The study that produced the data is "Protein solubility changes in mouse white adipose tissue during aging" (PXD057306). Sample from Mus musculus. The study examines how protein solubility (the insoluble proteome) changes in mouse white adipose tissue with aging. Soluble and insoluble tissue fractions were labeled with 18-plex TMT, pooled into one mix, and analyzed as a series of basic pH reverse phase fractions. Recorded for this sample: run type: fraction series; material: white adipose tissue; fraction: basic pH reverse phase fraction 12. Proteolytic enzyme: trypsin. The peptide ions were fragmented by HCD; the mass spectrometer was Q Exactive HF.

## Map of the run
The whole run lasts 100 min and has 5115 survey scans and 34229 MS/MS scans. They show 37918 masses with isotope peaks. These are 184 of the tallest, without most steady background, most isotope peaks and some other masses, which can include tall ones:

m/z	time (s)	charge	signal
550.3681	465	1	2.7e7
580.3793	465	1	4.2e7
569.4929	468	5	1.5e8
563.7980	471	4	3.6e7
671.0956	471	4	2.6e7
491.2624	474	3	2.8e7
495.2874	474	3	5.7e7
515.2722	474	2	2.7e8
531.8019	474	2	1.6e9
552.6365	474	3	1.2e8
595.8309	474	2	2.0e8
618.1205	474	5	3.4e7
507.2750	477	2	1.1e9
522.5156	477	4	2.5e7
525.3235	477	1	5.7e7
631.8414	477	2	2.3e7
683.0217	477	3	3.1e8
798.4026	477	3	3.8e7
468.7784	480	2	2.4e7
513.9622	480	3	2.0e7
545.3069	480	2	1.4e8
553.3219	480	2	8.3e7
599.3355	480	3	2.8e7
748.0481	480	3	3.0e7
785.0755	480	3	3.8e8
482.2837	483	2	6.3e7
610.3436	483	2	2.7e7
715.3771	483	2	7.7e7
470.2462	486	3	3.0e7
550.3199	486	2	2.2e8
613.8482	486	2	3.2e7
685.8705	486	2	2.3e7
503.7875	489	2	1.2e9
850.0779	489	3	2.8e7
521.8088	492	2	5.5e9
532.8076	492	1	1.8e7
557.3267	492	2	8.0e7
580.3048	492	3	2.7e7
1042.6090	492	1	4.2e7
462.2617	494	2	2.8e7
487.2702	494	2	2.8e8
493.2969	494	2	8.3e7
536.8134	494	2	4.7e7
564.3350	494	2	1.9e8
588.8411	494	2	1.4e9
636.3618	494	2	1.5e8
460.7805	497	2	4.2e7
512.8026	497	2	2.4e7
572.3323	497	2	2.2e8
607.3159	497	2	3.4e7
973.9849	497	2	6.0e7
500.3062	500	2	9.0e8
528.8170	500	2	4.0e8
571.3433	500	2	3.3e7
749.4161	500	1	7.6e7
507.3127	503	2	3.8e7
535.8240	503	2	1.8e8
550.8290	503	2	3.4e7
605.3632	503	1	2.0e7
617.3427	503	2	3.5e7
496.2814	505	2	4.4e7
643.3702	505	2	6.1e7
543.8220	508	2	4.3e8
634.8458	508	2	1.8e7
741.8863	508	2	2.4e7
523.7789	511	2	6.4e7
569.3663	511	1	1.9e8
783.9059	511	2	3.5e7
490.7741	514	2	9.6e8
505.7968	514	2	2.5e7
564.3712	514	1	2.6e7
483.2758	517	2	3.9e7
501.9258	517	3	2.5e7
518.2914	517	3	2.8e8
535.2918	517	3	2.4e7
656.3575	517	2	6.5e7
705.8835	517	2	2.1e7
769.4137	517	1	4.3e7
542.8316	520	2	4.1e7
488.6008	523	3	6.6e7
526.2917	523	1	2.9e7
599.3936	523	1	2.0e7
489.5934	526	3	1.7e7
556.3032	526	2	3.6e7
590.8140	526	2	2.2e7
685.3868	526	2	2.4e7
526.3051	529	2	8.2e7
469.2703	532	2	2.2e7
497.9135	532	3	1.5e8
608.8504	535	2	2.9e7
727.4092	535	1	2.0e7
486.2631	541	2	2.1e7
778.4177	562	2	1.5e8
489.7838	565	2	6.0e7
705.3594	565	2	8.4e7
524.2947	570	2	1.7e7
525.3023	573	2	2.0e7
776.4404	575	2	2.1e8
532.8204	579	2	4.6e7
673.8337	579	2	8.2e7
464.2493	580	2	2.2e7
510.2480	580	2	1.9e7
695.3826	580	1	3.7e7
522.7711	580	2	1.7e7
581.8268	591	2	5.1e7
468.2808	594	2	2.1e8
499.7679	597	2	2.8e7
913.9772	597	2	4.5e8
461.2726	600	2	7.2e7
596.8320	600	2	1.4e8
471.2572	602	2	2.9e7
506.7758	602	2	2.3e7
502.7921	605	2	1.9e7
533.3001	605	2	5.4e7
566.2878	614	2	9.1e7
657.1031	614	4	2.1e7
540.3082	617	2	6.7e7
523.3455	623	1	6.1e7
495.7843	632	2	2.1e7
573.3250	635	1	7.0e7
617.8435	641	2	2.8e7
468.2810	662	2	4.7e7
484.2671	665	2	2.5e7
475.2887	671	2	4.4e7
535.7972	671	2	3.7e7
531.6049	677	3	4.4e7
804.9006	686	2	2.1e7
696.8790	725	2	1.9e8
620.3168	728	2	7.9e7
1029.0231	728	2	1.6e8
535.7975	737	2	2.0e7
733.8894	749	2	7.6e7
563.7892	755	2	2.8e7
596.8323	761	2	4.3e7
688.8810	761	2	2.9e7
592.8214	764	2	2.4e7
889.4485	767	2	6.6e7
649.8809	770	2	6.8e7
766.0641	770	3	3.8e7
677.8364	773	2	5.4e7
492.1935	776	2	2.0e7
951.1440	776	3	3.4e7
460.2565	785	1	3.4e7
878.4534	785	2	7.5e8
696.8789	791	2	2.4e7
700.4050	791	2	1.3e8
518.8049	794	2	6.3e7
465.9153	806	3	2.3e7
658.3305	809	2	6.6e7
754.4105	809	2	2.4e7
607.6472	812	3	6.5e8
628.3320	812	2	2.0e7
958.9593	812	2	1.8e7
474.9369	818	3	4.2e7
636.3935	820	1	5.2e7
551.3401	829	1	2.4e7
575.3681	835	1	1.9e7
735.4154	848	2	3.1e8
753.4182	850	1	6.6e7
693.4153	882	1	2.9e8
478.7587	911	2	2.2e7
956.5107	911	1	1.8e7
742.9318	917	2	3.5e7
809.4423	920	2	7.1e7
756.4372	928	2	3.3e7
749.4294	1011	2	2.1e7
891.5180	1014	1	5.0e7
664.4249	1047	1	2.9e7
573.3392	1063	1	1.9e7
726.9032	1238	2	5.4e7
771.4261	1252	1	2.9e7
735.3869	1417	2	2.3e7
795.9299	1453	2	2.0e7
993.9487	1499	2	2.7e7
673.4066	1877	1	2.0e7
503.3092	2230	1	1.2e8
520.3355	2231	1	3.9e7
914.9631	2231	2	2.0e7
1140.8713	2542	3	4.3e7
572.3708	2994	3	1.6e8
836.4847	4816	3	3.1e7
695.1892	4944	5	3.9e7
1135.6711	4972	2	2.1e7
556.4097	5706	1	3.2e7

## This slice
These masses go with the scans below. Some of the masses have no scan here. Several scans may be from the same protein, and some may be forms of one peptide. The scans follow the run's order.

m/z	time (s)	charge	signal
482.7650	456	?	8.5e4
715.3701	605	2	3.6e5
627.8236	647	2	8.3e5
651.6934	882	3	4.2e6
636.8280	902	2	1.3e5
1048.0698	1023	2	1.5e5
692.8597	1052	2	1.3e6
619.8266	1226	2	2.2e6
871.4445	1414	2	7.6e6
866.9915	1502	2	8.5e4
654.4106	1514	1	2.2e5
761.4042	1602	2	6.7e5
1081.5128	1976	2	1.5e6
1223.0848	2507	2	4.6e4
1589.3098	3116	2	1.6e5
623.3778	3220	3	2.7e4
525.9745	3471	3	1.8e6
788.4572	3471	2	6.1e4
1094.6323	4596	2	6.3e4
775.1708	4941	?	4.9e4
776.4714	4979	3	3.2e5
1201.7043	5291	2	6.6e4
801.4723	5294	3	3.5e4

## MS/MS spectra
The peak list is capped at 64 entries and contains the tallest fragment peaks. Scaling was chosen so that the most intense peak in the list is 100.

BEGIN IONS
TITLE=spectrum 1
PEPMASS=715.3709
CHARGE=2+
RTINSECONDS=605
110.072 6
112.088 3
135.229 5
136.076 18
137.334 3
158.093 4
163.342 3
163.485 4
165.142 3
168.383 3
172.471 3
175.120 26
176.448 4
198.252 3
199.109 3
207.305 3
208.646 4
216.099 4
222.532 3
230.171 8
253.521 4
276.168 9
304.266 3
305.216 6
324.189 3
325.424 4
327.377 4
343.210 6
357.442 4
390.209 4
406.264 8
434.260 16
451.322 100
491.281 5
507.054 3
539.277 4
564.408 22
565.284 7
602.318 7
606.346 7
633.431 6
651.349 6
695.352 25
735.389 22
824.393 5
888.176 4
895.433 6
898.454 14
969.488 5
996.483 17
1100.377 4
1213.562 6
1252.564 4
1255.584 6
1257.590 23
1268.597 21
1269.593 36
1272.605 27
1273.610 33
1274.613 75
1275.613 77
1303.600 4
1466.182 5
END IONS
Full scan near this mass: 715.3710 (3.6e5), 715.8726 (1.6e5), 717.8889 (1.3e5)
Ion assignments: 175.120 is y1 +R; 276.168 is y2 +T; 390.209 is y3 +N; 695.352 is y6 +YAA; 824.393 is y7 +E; 895.433 is y8 +A; 996.483 is y9 +T; 434.260 is b1 +(tmtpro)-E; 606.346 is b3 +TA; 735.389 is b4 +E; 898.454 is b5 +Y; 969.488 is b6 +A; 158.093 is y1-NH3; 406.264 is a1; 112.088 is imm R-NH3; 136.076 is imm Y; 305.216 is whole tag
Hits:
  (tmtpro)-ETAEYAANTR, probability 99%
From: Perilipin-1 (Plin1, Q8CGN5)

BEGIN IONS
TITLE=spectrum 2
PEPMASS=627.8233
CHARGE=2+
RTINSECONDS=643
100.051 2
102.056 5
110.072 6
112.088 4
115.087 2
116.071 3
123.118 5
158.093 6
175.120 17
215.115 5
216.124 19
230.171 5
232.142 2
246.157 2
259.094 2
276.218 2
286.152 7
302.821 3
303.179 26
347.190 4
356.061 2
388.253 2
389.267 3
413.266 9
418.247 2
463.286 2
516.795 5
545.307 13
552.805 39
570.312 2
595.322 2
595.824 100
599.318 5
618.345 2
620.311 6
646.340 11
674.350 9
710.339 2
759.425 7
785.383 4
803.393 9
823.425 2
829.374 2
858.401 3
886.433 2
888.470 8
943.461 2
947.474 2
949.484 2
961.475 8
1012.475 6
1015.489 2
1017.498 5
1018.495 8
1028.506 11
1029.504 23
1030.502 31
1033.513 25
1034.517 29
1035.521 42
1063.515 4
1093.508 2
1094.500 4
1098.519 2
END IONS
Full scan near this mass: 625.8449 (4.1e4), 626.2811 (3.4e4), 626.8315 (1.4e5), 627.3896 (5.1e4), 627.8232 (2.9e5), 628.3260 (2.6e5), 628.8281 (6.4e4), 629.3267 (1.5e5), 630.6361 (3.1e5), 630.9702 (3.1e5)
Ion assignments: 175.120 is y1 +R; 232.142 is y2 +G; 303.179 is y3 +A; 545.307 is y5 +LE; 674.350 is y6 +E; 803.393 is y7 +E; 710.339 is b3 +(tmtpro)-M(ox)EE; 823.425 is b4 +L; 158.093 is y1-NH3; 215.115 is y2-NH3; 286.152 is y3-NH3; 785.383 is y7-H2O; 646.340 is b3-CH4SO; 759.425 is b4-CH4SO; 888.470 is b5-CH4SO; 595.824 is precursor-CH4SO++; 102.056 is imm E; 112.088 is imm R-NH3
Hits:
  (tmtpro)-M(ox)EELEAGR, probability 99%
From: Galactokinase (Galk1, Q9R0N0)

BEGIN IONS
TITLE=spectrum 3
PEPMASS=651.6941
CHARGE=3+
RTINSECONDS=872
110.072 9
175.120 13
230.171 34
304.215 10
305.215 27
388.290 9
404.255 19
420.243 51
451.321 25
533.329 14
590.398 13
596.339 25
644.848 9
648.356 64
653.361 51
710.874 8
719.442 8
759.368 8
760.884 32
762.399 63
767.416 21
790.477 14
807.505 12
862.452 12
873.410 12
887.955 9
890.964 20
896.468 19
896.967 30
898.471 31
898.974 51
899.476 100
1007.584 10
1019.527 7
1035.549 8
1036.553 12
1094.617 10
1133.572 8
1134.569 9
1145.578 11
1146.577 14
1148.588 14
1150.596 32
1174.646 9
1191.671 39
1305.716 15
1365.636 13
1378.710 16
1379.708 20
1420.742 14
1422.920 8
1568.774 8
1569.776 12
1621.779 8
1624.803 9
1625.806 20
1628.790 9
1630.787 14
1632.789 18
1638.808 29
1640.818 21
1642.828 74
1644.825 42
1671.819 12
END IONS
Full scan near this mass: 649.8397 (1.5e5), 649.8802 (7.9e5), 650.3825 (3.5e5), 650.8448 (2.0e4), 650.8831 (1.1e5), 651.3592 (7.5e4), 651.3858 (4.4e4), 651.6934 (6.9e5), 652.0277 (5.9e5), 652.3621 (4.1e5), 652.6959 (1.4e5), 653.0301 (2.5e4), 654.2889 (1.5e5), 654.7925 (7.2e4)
Ion assignments: 451.321 is y1 +K(tmtpro); 304.215 is y2++ +R; 807.505 is y4 +AE; 404.255 is y4++; 1007.584 is y6 +AE; 1094.617 is y7 +S; 1191.671 is y8 +P; 596.339 is y8++; 1305.716 is y9 +N; 653.361 is y9++; 1420.742 is y10 +D; 710.874 is y10++; 767.416 is y11++ +I; 420.243 is b1 +(tmtpro)-D; 533.329 is b2 +I; 648.356 is b3 +D; 762.399 is b4 +N; 590.398 is y2-NH3; 719.442 is y3-NH3; 790.477 is y4-NH3; 1174.646 is y8-NH3; 644.848 is y9-NH3++; 305.215 is whole tag
Hits:
  (tmtpro)-DIDNPSAEAERK(tmtpro), probability 99%
From: Perilipin-1 (Plin1, Q8CGN5)

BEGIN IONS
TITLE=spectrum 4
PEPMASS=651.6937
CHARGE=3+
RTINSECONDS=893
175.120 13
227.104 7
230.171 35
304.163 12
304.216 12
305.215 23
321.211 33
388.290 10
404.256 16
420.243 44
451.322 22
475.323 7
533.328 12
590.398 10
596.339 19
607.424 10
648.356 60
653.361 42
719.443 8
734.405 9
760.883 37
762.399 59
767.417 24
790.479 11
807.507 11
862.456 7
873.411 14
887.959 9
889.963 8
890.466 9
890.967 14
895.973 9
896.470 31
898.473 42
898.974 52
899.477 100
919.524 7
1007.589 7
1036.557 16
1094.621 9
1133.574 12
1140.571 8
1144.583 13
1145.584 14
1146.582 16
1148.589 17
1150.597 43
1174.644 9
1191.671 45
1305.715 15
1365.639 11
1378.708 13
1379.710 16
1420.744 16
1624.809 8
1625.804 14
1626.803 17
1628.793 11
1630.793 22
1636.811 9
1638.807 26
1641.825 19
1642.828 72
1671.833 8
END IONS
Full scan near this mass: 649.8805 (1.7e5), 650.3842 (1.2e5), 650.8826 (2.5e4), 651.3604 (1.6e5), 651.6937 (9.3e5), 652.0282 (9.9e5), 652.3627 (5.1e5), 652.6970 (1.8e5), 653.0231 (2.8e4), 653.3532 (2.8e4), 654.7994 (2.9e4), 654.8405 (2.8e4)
The same precursor as scan 3 and at about the same time. The peaks in common include that scan's y6, y7, y8, y8++, y9, y9++, y10 and y11++.
Ion assignments: 451.322 is y1 +K(tmtpro); 607.424 is y2 +R; 304.216 is y2++; 807.507 is y4 +AE; 404.256 is y4++; 1007.589 is y6 +AE; 1094.621 is y7 +S; 1191.671 is y8 +P; 596.339 is y8++; 1305.715 is y9 +N; 653.361 is y9++; 1420.744 is y10 +D; 767.417 is y11++ +I; 420.243 is b1 +(tmtpro)-D; 533.328 is b2 +I; 648.356 is b3 +D; 762.399 is b4 +N; 590.398 is y2-NH3; 719.443 is y3-NH3; 790.479 is y4-NH3; 919.524 is y5-NH3; 1174.644 is y8-NH3; 734.405 is a4; 305.215 is whole tag
Hits:
  (tmtpro)-DIDNPSAEAERK(tmtpro), probability 99%
From: Perilipin-1 (Plin1, Q8CGN5)

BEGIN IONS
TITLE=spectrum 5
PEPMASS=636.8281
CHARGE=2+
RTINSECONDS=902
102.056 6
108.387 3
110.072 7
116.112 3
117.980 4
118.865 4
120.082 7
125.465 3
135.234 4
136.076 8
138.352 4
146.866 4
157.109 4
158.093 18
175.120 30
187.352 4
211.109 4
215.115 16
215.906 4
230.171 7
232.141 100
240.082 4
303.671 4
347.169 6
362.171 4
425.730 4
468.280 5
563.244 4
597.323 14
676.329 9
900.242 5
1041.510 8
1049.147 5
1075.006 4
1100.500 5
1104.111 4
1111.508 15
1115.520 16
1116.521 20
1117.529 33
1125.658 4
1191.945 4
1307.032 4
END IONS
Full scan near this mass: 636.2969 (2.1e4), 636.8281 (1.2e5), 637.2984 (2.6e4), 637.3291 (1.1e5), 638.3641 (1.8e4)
Ion assignments: 175.120 is y1 +R; 232.141 is y2 +G; 347.169 is y3 +D; 563.244 is y5 +SE; 676.329 is y6 +L; 468.280 is b1 +(tmtpro)-Y; 597.323 is b2 +E; 1041.510 is b6; 157.109 is y1-H2O; 158.093 is y1-NH3; 215.115 is y2-NH3; 102.056 is imm E; 136.076 is imm Y
Hits:
  (tmtpro)-YELSEDGR, probability 99%
From: Inactive phospholipase C-like protein 1 (Plcl1, Q3USB7)

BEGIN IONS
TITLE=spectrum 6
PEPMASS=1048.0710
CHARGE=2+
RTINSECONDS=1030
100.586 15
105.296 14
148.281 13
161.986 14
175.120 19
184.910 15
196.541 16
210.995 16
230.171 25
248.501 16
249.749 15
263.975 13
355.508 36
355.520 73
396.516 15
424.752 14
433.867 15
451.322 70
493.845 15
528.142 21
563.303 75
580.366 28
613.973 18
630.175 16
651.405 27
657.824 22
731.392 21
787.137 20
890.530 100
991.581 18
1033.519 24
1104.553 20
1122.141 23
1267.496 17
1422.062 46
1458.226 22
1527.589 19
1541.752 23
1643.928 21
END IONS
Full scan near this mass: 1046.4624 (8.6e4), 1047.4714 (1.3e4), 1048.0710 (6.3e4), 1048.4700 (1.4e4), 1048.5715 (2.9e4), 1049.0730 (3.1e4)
Ion assignments: 451.322 is y1 +K(tmtpro); 580.366 is y2 +E; 651.405 is y3 +A; 890.530 is y6 +PAA; 991.581 is y7 +T; 563.303 is b2 +(tmtpro)-EE; 731.392 is b4 +PA; 1033.519 is b8; 1104.553 is b9 +A
Hits:
  (tmtpro)-EEPASGSAATPAAAEK(tmtpro), probability 99%
From: Myristoylated alanine-rich C-kinase substrate (Marcks, P26645)

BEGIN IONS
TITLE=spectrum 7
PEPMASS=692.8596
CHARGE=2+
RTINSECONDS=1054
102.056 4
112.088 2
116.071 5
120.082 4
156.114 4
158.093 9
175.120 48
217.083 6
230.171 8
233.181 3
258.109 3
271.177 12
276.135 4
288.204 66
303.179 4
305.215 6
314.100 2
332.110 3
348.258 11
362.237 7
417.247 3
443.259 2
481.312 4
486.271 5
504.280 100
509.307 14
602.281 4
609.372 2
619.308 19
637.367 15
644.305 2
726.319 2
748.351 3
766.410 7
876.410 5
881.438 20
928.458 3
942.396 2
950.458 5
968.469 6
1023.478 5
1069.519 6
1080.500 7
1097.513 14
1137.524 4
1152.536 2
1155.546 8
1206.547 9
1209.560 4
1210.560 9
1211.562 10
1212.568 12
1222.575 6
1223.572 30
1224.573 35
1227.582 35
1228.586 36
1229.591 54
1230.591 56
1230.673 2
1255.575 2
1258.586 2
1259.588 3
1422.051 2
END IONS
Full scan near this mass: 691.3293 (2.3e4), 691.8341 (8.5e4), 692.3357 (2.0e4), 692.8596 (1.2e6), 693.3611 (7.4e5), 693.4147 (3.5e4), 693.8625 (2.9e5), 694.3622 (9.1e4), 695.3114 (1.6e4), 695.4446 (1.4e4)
Ion assignments: 175.120 is y1 +R; 288.204 is y2 +I; 417.247 is y3 +E; 504.280 is y4 +S; 619.308 is y5 +D; 748.351 is y6 +E; 876.410 is y7 +Q; 1023.478 is y8 +F; 362.237 is b1 +(tmtpro)-G; 509.307 is b2 +F; 637.367 is b3 +Q; 766.410 is b4 +E; 881.438 is b5 +D; 968.469 is b6 +S; 1097.513 is b7 +E; 158.093 is y1-NH3; 271.177 is y2-NH3; 486.271 is y4-H2O; 602.281 is y5-NH3; 950.458 is b6-H2O; 481.312 is a2; 609.372 is a3; 1069.519 is a7; 217.083 is internal SE; 258.109 is internal QE; 276.135 is internal FQ; 314.100 is internal EDS-H2O; 332.110 is internal EDS; 102.056 is imm E; 112.088 is imm R-NH3; 120.082 is imm F; 305.215 is whole tag
Hits:
  (tmtpro)-GFQEDSEIR, probability 99%
From: Endoplasmic reticulum transmembrane helix translocase (Atp13a1, Q9EPE9)

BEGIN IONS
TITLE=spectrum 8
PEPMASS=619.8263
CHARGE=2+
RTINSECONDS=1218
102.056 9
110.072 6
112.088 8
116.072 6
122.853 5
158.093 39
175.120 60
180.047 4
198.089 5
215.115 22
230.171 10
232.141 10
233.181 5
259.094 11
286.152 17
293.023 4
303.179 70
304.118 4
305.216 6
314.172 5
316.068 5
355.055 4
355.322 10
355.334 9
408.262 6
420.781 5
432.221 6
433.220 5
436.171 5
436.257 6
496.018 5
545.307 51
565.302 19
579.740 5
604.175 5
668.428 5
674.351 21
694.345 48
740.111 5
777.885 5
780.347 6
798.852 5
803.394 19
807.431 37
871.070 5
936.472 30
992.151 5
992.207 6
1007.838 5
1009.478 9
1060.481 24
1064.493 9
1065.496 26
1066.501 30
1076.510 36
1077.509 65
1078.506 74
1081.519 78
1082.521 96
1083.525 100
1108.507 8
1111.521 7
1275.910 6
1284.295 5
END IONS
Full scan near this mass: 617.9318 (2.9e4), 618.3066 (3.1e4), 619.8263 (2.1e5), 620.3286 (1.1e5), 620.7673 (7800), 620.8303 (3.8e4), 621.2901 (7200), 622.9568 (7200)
Against scan 2, the neutral mass is about 15.99 Da lighter. The peaks in common include that scan's y1, y2, y3, y5, y6 and y7. Moved by the same mass: scan 2's b3 to 694.345, b4 to 807.431.
Ion assignments: 175.120 is y1 +R; 232.141 is y2 +G; 303.179 is y3 +A; 432.221 is y4 +E; 545.307 is y5 +L; 674.351 is y6 +E; 803.394 is y7 +E; 436.257 is b1 +(tmtpro)-M; 565.302 is b2 +E; 694.345 is b3 +E; 807.431 is b4 +L; 936.472 is b5 +E; 158.093 is y1-NH3; 215.115 is y2-NH3; 286.152 is y3-NH3; 408.262 is a1; 314.172 is internal LEA; 102.056 is imm E; 112.088 is imm R-NH3; 305.216 is whole tag
Hits:
  (tmtpro)-MEELEAGR, probability 99%
From: Galactokinase (Galk1, Q9R0N0)

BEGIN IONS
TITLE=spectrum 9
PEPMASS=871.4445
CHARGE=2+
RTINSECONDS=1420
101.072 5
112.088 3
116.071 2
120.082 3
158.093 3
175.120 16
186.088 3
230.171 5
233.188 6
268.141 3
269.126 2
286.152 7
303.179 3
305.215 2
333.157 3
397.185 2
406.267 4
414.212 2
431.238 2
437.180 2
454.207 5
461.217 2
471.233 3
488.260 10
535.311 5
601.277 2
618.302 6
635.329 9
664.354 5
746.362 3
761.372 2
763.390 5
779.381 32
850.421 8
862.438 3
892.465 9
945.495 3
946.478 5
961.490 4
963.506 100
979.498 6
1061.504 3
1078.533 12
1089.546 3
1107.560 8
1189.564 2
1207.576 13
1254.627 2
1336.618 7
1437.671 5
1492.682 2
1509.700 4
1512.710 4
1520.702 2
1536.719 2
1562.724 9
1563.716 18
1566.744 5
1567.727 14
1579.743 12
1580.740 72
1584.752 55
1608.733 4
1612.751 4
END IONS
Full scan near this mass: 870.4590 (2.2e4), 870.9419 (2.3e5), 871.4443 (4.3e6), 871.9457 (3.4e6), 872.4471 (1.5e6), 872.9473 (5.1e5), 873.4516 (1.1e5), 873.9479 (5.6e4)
Ion assignments: 175.120 is y1 +R; 303.179 is y2 +Q; 431.238 is y3 +Q; 488.260 is y4 +G; 635.329 is y5 +F; 763.390 is y6 +Q; 850.421 is y7 +S; 963.506 is y8 +L; 1078.533 is y9 +D; 1207.576 is y10 +E; 1336.618 is y11 +E; 406.267 is b1 +(tmtpro)-T; 535.311 is b2 +E; 664.354 is b3 +E; 779.381 is b4 +D; 892.465 is b5 +L; 979.498 is b6 +S; 1107.560 is b7 +Q; 1254.627 is b8 +F; 158.093 is y1-NH3; 286.152 is y2-NH3; 414.212 is y3-NH3; 471.233 is y4-NH3; 618.302 is y5-NH3; 746.362 is y6-NH3; 945.495 is y8-H2O; 946.478 is y8-NH3; 1061.504 is y9-NH3; 1189.564 is y10-H2O; 761.372 is b4-H2O; 961.490 is b6-H2O; 1089.546 is b7-H2O; 862.438 is precursor-H2O++; 186.088 is internal GQ; 333.157 is internal QFG; 461.217 is internal QFGQ; 101.072 is imm Q; 112.088 is imm R-NH3; 120.082 is imm F; 305.215 is whole tag
Hits:
  (tmtpro)-TEEDLSQFGQQR, probability 99%
From: Semenoclotin (Q62216)

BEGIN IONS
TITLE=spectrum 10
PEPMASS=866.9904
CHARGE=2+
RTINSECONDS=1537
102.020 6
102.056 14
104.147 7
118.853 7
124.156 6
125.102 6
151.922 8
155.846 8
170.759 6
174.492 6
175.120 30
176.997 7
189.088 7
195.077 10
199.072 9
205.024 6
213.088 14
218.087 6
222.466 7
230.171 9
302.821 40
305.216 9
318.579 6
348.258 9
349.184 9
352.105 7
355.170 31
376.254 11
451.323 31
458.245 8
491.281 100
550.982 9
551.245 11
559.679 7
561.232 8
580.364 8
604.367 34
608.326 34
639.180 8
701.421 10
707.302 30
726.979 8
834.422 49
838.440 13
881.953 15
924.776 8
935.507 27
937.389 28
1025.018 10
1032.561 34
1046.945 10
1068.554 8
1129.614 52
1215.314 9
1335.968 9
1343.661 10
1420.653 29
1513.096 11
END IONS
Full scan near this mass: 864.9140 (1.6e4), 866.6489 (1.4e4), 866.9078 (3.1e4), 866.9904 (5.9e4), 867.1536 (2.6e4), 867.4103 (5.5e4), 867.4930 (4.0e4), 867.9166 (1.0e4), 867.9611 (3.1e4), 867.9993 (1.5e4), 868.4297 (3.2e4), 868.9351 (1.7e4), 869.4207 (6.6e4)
Ion assignments: 451.323 is y1 +K(tmtpro); 580.364 is y2 +E; 935.507 is y5 +PEE; 1032.561 is y6 +P; 1129.614 is y7 +P; 376.254 is b1 +(tmtpro)-A; 491.281 is b2 +D; 604.367 is b3 +L; 701.421 is b4 +P; 348.258 is a1; 102.056 is imm E; 305.216 is whole tag
Hits:
  (tmtpro)-ADLPPPEEEK(tmtpro), probability 99%
From: Evolutionarily conserved signaling intermediate in Toll pathway, mitochondrial (Ecsit, Q9QZH6)

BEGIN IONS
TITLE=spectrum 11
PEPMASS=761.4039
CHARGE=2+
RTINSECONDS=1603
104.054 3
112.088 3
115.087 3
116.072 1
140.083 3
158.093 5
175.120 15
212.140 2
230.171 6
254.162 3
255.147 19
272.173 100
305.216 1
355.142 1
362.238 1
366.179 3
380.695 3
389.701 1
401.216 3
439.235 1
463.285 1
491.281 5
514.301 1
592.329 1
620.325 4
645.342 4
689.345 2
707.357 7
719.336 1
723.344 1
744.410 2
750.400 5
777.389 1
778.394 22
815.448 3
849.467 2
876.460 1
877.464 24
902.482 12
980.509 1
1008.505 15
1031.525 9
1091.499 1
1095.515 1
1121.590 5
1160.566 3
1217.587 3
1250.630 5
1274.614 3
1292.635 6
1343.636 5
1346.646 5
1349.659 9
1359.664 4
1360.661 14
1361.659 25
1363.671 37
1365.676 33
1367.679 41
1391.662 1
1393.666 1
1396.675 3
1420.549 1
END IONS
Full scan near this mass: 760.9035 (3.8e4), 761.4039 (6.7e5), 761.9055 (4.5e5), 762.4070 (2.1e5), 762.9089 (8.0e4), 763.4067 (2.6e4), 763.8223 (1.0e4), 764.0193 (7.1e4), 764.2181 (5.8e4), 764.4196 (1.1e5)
Ion assignments: 175.120 is y1 +R; 272.173 is y2 +P; 401.216 is y3 +E; 514.301 is y4 +L; 645.342 is y5 +M; 744.410 is y6 +V; 815.448 is y7 +A; 902.482 is y8 +S; 1031.525 is y9 +E; 1160.566 is y10 +E; 362.238 is b1 +(tmtpro)-G; 491.281 is b2 +E; 620.325 is b3 +E; 707.357 is b4 +S; 778.394 is b5 +A; 877.464 is b6 +V; 1008.505 is b7 +M; 1121.590 is b8 +L; 1250.630 is b9 +E; 158.093 is y1-NH3; 254.162 is y2-H2O; 255.147 is y2-NH3; 689.345 is b4-H2O; 463.285 is a2; 592.329 is a3; 750.400 is a5; 849.467 is a6; 980.509 is a7; 104.054 is imm M; 112.088 is imm R-NH3; 305.216 is whole tag
Hits:
  (tmtpro)-GEESAVMLEPR, probability 99%
From: Carboxypeptidase Q (Cpq, Q9WVJ3)

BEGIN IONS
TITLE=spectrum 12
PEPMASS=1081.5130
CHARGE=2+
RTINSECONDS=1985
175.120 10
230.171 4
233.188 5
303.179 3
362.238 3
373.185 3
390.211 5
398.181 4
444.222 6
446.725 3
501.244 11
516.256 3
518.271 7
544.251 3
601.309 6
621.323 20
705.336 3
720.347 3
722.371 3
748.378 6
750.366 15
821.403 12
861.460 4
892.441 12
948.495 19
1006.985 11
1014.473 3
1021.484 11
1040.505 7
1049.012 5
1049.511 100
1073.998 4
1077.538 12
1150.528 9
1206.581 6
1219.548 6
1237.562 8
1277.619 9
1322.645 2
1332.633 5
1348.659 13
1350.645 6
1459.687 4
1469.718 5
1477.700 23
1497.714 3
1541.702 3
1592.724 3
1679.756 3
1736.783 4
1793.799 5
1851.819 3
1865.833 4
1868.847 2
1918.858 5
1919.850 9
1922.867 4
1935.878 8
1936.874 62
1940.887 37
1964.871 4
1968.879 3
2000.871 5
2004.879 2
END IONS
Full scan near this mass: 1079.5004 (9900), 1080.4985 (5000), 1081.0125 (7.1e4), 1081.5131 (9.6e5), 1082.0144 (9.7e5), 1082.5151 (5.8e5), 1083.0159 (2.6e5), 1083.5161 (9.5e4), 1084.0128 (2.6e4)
Ion assignments: 175.120 is y1 +R; 303.179 is y2 +Q; 390.211 is y3 +S; 518.271 is y4 +Q; 1541.702 is y13; 362.238 is b1 +(tmtpro)-G; 621.323 is b4 +GSD; 750.366 is b5 +E; 821.403 is b6 +A; 892.441 is b7 +A; 1021.484 is b8 +E; 1150.528 is b9 +E; 1237.562 is b10 +S; 1350.645 is b11 +L; 1497.714 is b12 +F; 373.185 is y3-NH3; 501.244 is y4-NH3; 601.309 is y5-CH4SO; 748.378 is y6-CH4SO; 861.460 is y7-CH4SO; 948.495 is y8-CH4SO; 1077.538 is y9-CH4SO; 1206.581 is y10-CH4SO; 1277.619 is y11-CH4SO; 1348.659 is y12-CH4SO; 1477.700 is y13-CH4SO; 1592.724 is y14-CH4SO; 1679.756 is y15-CH4SO; 1736.783 is y16-CH4SO; 1219.548 is b10-H2O; 1332.633 is b11-H2O; 722.371 is a5; 1322.645 is a11; 1469.718 is a12; 1049.511 is precursor-CH4SO++
Hits:
  (tmtpro)-GGSDEAAEESLFM(ox)QSQR, probability 99%
From: Semenoclotin (Q62216)

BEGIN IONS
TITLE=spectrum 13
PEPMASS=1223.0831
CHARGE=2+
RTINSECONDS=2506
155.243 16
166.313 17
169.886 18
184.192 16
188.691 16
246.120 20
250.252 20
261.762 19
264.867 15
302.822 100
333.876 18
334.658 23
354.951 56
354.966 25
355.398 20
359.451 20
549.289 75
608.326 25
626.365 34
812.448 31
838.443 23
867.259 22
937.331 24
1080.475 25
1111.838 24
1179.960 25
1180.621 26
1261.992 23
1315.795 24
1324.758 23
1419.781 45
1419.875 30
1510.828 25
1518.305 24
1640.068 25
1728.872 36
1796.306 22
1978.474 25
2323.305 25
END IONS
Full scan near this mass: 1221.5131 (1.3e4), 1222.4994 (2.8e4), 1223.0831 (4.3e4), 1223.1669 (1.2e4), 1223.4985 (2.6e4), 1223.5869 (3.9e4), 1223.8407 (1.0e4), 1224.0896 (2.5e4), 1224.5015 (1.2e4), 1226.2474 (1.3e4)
Ion assignments: 626.365 is y6; 812.448 is y7 +W; 1180.621 is y11; 549.289 is b2 +(tmtpro)-ED; 1080.475 is b7
Hits:
  (tmtpro)-EDGESEEGQPEAAWPLPSGR, probability 90%
From: Protein scribble homolog (Scrib, Q80U72)

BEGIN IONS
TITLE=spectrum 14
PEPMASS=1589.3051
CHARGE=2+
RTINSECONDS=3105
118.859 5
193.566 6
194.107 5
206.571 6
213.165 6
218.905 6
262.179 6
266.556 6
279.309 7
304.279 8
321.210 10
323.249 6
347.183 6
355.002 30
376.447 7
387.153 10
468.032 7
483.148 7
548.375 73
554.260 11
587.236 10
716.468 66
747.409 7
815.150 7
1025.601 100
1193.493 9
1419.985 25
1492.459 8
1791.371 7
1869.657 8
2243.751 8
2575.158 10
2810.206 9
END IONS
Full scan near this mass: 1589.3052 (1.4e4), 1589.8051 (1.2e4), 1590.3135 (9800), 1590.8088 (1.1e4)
Ion assignments: 548.375 is y2 +PK(tmtpro); 716.468 is y4 +PA; 1025.601 is y7 +PPD; 387.153 is b4; 587.236 is b6 +EA; 554.260 is internal PQAAAD
Hits:
  (ac)-SEAGEATTGGTTLPQAAADAPAAAPPDPAPK(tmtpro), probability 60%
From: Y-box-binding protein 3 (Ybx3, Q9JKB3), if the peptide is right

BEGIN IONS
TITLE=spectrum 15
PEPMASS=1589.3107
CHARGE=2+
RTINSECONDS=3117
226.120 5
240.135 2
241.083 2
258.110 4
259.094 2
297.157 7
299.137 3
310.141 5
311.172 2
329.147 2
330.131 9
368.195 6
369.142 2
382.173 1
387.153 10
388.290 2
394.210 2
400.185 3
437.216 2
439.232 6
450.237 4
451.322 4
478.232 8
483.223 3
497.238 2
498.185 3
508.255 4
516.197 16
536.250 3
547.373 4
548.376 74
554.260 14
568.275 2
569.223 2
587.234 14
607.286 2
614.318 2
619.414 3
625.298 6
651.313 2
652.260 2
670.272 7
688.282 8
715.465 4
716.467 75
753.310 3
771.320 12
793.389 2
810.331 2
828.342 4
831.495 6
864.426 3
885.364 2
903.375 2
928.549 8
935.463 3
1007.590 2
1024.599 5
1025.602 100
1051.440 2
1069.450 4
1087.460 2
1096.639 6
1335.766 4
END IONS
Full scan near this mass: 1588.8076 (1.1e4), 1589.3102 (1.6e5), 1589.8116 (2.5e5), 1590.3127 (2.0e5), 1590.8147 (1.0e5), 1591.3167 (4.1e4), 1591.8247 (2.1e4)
Ion assignments: 451.322 is y1 +K(tmtpro); 548.376 is y2 +P; 619.414 is y3 +A; 716.467 is y4 +P; 831.495 is y5 +D; 928.549 is y6 +P; 1025.602 is y7 +P; 1096.639 is y8 +A; 1335.766 is y11 +PAA; 259.094 is b2 +(ac)-SE; 330.131 is b3 +A; 387.153 is b4 +G; 516.197 is b5 +E; 587.234 is b6 +A; 688.282 is b7 +T; 903.375 is b10 +TGG; 1007.590 is y7-H2O; 241.083 is b2-H2O; 369.142 is b4-H2O; 498.185 is b5-H2O; 569.223 is b6-H2O; 670.272 is b7-H2O; 771.320 is b8-H2O; 828.342 is b9-H2O; 885.364 is b10-H2O; 1087.460 is b12-H2O; 226.120 is internal PQ; 240.135 is internal APA; 258.110 is internal EAG; 297.157 is internal PQA; 310.141 is internal PPD; 311.172 is internal APAA; 329.147 is internal AGEA; 368.195 is internal PQAA; 439.232 is internal PQAAA; 478.232 is internal PPDPA; 554.260 is internal PQAAAD
Hits:
  (ac)-SEAGEATTGGTTLPQAAADAPAAAPPDPAPK(tmtpro), probability 99%
From: Y-box-binding protein 3 (Ybx3, Q9JKB3)

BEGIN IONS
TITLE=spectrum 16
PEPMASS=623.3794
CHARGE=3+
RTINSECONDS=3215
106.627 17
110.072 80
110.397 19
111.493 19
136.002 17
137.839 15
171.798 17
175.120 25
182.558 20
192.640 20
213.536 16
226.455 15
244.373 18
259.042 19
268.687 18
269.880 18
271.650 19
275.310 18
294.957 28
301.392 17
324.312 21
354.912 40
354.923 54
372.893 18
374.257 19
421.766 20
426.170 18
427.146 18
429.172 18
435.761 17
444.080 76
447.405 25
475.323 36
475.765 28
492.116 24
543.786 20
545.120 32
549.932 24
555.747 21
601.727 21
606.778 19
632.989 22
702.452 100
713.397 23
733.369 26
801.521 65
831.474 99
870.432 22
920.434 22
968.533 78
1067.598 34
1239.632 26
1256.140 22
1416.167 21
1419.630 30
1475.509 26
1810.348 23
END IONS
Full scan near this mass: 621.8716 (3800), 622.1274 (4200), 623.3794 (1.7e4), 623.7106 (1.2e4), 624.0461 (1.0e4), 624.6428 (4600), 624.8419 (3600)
Ion assignments: 175.120 is y1 +R; 831.474 is y7; 968.533 is y8 +H; 1067.598 is y9 +V; 475.323 is b2 +(tmtpro)-GL; 702.452 is b5 +LGG; 801.521 is b6 +V; 713.397 is y6-NH3; 475.765 is y8-H2O++; 110.072 is imm H
Hits:
  (tmtpro)-GLLGGVVHTVQNTLR, probability 90%
From: Perilipin-1 (Plin1, Q8CGN5)

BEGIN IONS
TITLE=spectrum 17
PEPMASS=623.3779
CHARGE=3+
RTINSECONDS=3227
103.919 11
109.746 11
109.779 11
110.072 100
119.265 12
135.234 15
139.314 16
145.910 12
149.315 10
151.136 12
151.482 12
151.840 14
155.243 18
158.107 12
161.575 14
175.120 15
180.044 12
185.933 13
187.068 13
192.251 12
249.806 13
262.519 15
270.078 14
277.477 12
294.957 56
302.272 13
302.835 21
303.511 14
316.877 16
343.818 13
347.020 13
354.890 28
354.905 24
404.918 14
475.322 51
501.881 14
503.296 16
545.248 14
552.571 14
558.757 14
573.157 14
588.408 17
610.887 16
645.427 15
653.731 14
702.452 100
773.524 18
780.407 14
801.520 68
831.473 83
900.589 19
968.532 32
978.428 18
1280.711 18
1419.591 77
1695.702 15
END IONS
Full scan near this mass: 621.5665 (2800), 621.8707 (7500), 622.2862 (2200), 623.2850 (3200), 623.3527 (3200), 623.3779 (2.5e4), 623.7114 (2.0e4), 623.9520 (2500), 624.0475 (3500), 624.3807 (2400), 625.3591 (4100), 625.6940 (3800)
The same precursor as scan 16 and at about the same time. Shared peaks include that scan's b2, b5, b6, y1, y7 and y8.
Ion assignments: 175.120 is y1 +R; 503.296 is y4 +NTL; 831.473 is y7 +TVQ; 968.532 is y8 +H; 1280.711 is y12; 475.322 is b2 +(tmtpro)-GL; 588.408 is b3 +L; 645.427 is b4 +G; 702.452 is b5 +G; 801.520 is b6 +V; 900.589 is b7 +V; 773.524 is a6; 110.072 is imm H
Hits:
  (tmtpro)-GLLGGVVHTVQNTLR, probability 99%
From: Perilipin-1 (Plin1, Q8CGN5)

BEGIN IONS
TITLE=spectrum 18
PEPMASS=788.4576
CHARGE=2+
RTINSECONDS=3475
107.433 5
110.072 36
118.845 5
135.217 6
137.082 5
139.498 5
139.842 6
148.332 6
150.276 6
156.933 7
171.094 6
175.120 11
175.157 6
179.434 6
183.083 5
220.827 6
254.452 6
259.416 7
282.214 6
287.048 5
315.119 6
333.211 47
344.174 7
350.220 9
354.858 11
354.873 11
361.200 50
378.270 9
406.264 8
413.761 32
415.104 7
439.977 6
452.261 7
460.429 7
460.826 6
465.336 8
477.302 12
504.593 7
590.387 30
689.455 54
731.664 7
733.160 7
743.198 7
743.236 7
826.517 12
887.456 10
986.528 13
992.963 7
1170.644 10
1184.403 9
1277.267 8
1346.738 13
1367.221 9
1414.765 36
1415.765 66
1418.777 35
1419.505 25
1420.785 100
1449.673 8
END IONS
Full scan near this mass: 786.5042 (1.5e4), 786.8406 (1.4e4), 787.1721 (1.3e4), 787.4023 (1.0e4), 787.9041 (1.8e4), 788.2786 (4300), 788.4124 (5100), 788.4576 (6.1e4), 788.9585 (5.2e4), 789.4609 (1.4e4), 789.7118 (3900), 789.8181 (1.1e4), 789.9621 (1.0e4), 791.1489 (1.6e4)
Ion assignments: 175.120 is y1 +R; 361.200 is y2 +W; 887.456 is y6; 986.528 is y7 +V; 1170.644 is y9 +AI; 406.264 is b1 +(tmtpro)-T; 477.302 is b2 +A; 590.387 is b3 +I; 689.455 is b4 +V; 826.517 is b5 +H; 413.761 is b5++; 344.174 is y2-NH3; 378.270 is a1; 350.220 is internal IVH; 110.072 is imm H
Hits:
  (tmtpro)-TAIVHLFEWR, probability 99%
From: Pancreatic alpha-amylase 2a5 (Amy2a5, P00688) (or a close relative)

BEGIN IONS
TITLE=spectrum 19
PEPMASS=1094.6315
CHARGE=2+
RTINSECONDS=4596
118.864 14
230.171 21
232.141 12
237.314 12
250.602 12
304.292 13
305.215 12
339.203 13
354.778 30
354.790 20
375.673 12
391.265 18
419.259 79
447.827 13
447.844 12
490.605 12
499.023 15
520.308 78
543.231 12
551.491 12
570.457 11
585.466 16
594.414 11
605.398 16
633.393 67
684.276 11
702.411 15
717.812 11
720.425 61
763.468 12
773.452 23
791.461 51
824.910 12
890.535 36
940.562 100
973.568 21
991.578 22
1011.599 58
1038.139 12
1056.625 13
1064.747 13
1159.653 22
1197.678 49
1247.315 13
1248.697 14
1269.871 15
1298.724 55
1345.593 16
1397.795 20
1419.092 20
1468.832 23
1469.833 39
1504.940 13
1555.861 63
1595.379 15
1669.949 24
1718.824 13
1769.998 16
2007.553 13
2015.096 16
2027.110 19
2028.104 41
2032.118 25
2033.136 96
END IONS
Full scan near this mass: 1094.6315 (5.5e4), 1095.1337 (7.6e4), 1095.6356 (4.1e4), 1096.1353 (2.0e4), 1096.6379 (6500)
Ion assignments: 232.141 is y2 +GR; 940.562 is y10; 1011.599 is y11 +A; 1197.678 is y12 +W; 1298.724 is y13 +T; 1397.795 is y14 +V; 1468.832 is y15 +A; 1555.861 is y16 +S; 1769.998 is y18 +TI; 419.259 is b1 +(tmtpro)-N; 520.308 is b2 +T; 633.393 is b3 +I; 720.425 is b4 +S; 791.461 is b5 +A; 890.535 is b6 +V; 991.578 is b7 +T; 1248.697 is b9 +WA; 702.411 is b4-H2O; 773.452 is b5-H2O; 973.568 is b7-H2O; 1159.653 is b8-H2O; 391.265 is a1; 605.398 is a3; 763.468 is a5; 339.203 is internal PAAV; 305.215 is whole tag; 1469.833 is y15 iso1
Hits:
  (tmtpro)-NTISAVTWAPAAVLGTVGR, probability 99%
From: Perilipin-1 (Plin1, Q8CGN5)

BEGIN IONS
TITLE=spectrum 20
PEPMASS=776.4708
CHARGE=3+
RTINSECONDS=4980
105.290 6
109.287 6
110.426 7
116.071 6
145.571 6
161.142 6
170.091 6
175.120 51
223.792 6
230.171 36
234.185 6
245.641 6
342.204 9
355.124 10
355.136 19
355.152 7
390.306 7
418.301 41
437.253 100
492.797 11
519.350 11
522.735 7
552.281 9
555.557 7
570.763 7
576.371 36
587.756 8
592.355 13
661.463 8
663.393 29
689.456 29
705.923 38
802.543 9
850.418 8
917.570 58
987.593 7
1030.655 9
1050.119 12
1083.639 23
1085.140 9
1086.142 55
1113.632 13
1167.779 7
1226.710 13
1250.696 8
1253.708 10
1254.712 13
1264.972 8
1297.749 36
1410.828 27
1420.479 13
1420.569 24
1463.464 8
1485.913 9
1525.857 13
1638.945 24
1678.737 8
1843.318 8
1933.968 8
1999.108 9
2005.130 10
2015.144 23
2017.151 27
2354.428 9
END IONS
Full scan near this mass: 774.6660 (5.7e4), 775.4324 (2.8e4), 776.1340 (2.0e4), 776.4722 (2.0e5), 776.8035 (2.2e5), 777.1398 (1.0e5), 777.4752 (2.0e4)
Ion assignments: 175.120 is y1 +R; 437.253 is y3 +YV; 552.281 is y4 +D; 492.797 is y5++ +K(tmtpro); 1113.632 is y6 +E; 1226.710 is y7 +L; 1297.749 is y8 +A; 1410.828 is y9 +L; 705.923 is y9++; 1525.857 is y10 +D; 1638.945 is y11 +L; 418.301 is b1 +(tmtpro)-L; 519.350 is b2 +T; 576.371 is b3 +G; 689.456 is b4 +L; 802.543 is b5 +L; 917.570 is b6 +D; 1030.655 is b7 +L; 390.306 is a1; 661.463 is a4; 342.204 is internal LLD
Hits:
  (tmtpro)-LTGLLDLALEK(tmtpro)DYVR, probability 99%
From: Pancreatic alpha-amylase 2a5 (Amy2a5, P00688)

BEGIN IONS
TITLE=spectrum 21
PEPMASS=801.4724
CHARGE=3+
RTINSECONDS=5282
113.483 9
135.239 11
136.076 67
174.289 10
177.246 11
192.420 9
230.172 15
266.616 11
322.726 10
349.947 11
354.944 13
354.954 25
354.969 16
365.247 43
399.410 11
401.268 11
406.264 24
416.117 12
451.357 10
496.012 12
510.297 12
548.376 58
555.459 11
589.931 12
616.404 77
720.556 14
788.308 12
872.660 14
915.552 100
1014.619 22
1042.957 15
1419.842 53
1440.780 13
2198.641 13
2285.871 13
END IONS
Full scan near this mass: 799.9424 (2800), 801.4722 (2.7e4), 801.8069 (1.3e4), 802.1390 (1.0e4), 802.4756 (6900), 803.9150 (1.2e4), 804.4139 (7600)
Ion assignments: 548.376 is y2 +PK(tmtpro); 406.264 is b1 +(tmtpro)-T; 616.404 is b3 +PL; 915.552 is b6 +IAD; 1014.619 is b7 +V; 510.297 is internal PLIAD; 136.076 is imm Y
Hits:
  (tmtpro)-TPLIADVYYIVGGTSPK(tmtpro), probability 90%
From: N-acylethanolamine-hydrolyzing acid amidase (Naaa, Q9D7V9)

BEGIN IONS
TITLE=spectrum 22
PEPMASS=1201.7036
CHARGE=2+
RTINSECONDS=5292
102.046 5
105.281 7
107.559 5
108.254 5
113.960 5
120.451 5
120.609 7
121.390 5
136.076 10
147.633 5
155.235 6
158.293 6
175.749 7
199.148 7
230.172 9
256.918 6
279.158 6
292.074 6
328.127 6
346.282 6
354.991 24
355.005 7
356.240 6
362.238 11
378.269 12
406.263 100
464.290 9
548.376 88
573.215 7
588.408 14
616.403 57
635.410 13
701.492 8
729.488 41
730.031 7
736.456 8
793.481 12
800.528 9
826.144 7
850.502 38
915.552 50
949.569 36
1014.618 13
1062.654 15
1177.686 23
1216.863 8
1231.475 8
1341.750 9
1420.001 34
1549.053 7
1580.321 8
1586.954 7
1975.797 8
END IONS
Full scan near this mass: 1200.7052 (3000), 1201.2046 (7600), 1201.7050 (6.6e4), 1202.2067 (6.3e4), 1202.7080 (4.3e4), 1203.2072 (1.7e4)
Same neutral mass as scan 21, in a different charge state and at about the same time. The peaks in common include scan 21's b1, b3, b6, b7 and y2.
Ion assignments: 548.376 is y2 +PK(tmtpro); 635.410 is y3 +S; 736.456 is y4 +T; 793.481 is y5 +G; 850.502 is y6 +G; 949.569 is y7 +V; 1062.654 is y8 +I; 406.263 is b1 +(tmtpro)-T; 616.403 is b3 +PL; 729.488 is b4 +I; 800.528 is b5 +A; 915.552 is b6 +D; 1014.618 is b7 +V; 1177.686 is b8 +Y; 378.269 is a1; 588.408 is a3; 701.492 is a4; 136.076 is imm Y
Hits:
  (tmtpro)-TPLIADVYYIVGGTSPK(tmtpro), probability 99%
From: N-acylethanolamine-hydrolyzing acid amidase (Naaa, Q9D7V9)

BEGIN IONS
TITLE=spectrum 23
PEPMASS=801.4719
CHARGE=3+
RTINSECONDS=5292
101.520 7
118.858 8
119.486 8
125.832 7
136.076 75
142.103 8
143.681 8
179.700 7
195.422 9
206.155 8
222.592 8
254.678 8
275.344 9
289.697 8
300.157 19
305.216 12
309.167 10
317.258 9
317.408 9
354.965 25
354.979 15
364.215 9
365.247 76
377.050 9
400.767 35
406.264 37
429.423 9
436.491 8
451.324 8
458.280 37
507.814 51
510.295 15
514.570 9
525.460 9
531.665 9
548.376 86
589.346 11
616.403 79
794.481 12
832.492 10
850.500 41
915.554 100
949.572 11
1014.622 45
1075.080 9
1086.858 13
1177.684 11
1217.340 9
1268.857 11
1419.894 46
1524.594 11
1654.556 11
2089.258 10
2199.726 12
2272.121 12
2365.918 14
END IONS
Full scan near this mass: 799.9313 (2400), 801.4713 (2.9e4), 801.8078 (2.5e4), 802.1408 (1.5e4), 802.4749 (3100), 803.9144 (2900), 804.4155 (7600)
The same neutral mass as scan 22, at another charge and at about the same time. Shared peaks include scan 22's b1, b3, b6, b7, b8, y2, y6 and y7.
Ion assignments: 451.324 is y1 +K(tmtpro); 548.376 is y2 +P; 850.500 is y6; 949.572 is y7 +V; 406.264 is b1 +(tmtpro)-T; 616.403 is b3 +PL; 915.554 is b6 +IAD; 1014.622 is b7 +V; 1177.684 is b8 +Y; 832.492 is y6-H2O; 300.157 is internal IAD; 510.295 is internal PLIAD; 136.076 is imm Y; 305.216 is whole tag
Hits:
  (tmtpro)-TPLIADVYYIVGGTSPK(tmtpro), probability 99%
From: N-acylethanolamine-hydrolyzing acid amidase (Naaa, Q9D7V9)

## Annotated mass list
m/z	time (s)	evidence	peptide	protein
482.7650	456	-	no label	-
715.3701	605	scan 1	(tmtpro)-ETAEYAANTR	Plin1
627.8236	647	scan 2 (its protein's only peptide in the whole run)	(tmtpro)-M(ox)EELEAGR	Galk1 (rests on one peptide)
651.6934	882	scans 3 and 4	(tmtpro)-DIDNPSAEAERK(tmtpro)	Plin1
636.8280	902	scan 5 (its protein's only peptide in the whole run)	(tmtpro)-YELSEDGR	Plcl1 (rests on one peptide)
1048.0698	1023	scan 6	(tmtpro)-EEPASGSAATPAAAEK(tmtpro)	Marcks
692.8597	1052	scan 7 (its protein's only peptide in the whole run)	(tmtpro)-GFQEDSEIR	Atp13a1 (rests on one peptide)
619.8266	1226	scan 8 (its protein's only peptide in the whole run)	(tmtpro)-MEELEAGR	Galk1 (rests on one peptide)
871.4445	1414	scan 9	(tmtpro)-TEEDLSQFGQQR	Semenoclotin (Q62216)
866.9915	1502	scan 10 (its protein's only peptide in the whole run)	(tmtpro)-ADLPPPEEEK(tmtpro)	Ecsit (rests on one peptide)
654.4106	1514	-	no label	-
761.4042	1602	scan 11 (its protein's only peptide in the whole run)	(tmtpro)-GEESAVMLEPR	Cpq (rests on one peptide)
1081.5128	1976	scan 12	(tmtpro)-GGSDEAAEESLFM(ox)QSQR	Semenoclotin (Q62216)
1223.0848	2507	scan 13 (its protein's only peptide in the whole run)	(tmtpro)-EDGESEEGQPEAAWPLPSGR	Scrib (rests on one peptide)
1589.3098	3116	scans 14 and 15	(ac)-SEAGEATTGGTTLPQAAADAPAAAPPDPAPK(tmtpro)	Ybx3
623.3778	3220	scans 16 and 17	(tmtpro)-GLLGGVVHTVQNTLR	Plin1
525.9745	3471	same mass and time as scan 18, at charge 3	(tmtpro)-TAIVHLFEWR	Amy2a5 (or a close relative)
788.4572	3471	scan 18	(tmtpro)-TAIVHLFEWR	Amy2a5 (or a close relative)
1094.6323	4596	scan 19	(tmtpro)-NTISAVTWAPAAVLGTVGR	Plin1
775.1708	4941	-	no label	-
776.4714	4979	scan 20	(tmtpro)-LTGLLDLALEK(tmtpro)DYVR	Amy2a5
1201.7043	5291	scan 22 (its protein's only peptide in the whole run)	(tmtpro)-TPLIADVYYIVGGTSPK(tmtpro)	Naaa (rests on one peptide)
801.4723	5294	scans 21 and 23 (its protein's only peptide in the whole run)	(tmtpro)-TPLIADVYYIVGGTSPK(tmtpro)	Naaa (rests on one peptide)

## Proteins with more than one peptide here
- Scans 1, 3, 4, 16, 17 and 19: 4 peptides of Perilipin-1 (Plin1, Q8CGN5). These scans cover residues 159-168, 332-365 and 420-431 of its 517 residues.
- Scans 9 and 12: 2 peptides of Semenoclotin (Q62216). These scans cover residues 53-69 and 315-326 of its 375 residues.
- Scans 18 and 20: 2 peptides of Pancreatic alpha-amylase 2a5 (Amy2a5, P00688). These scans cover residues 26-35 and 174-188 of its 508 residues. 1 of the peptides could also come from a close relative.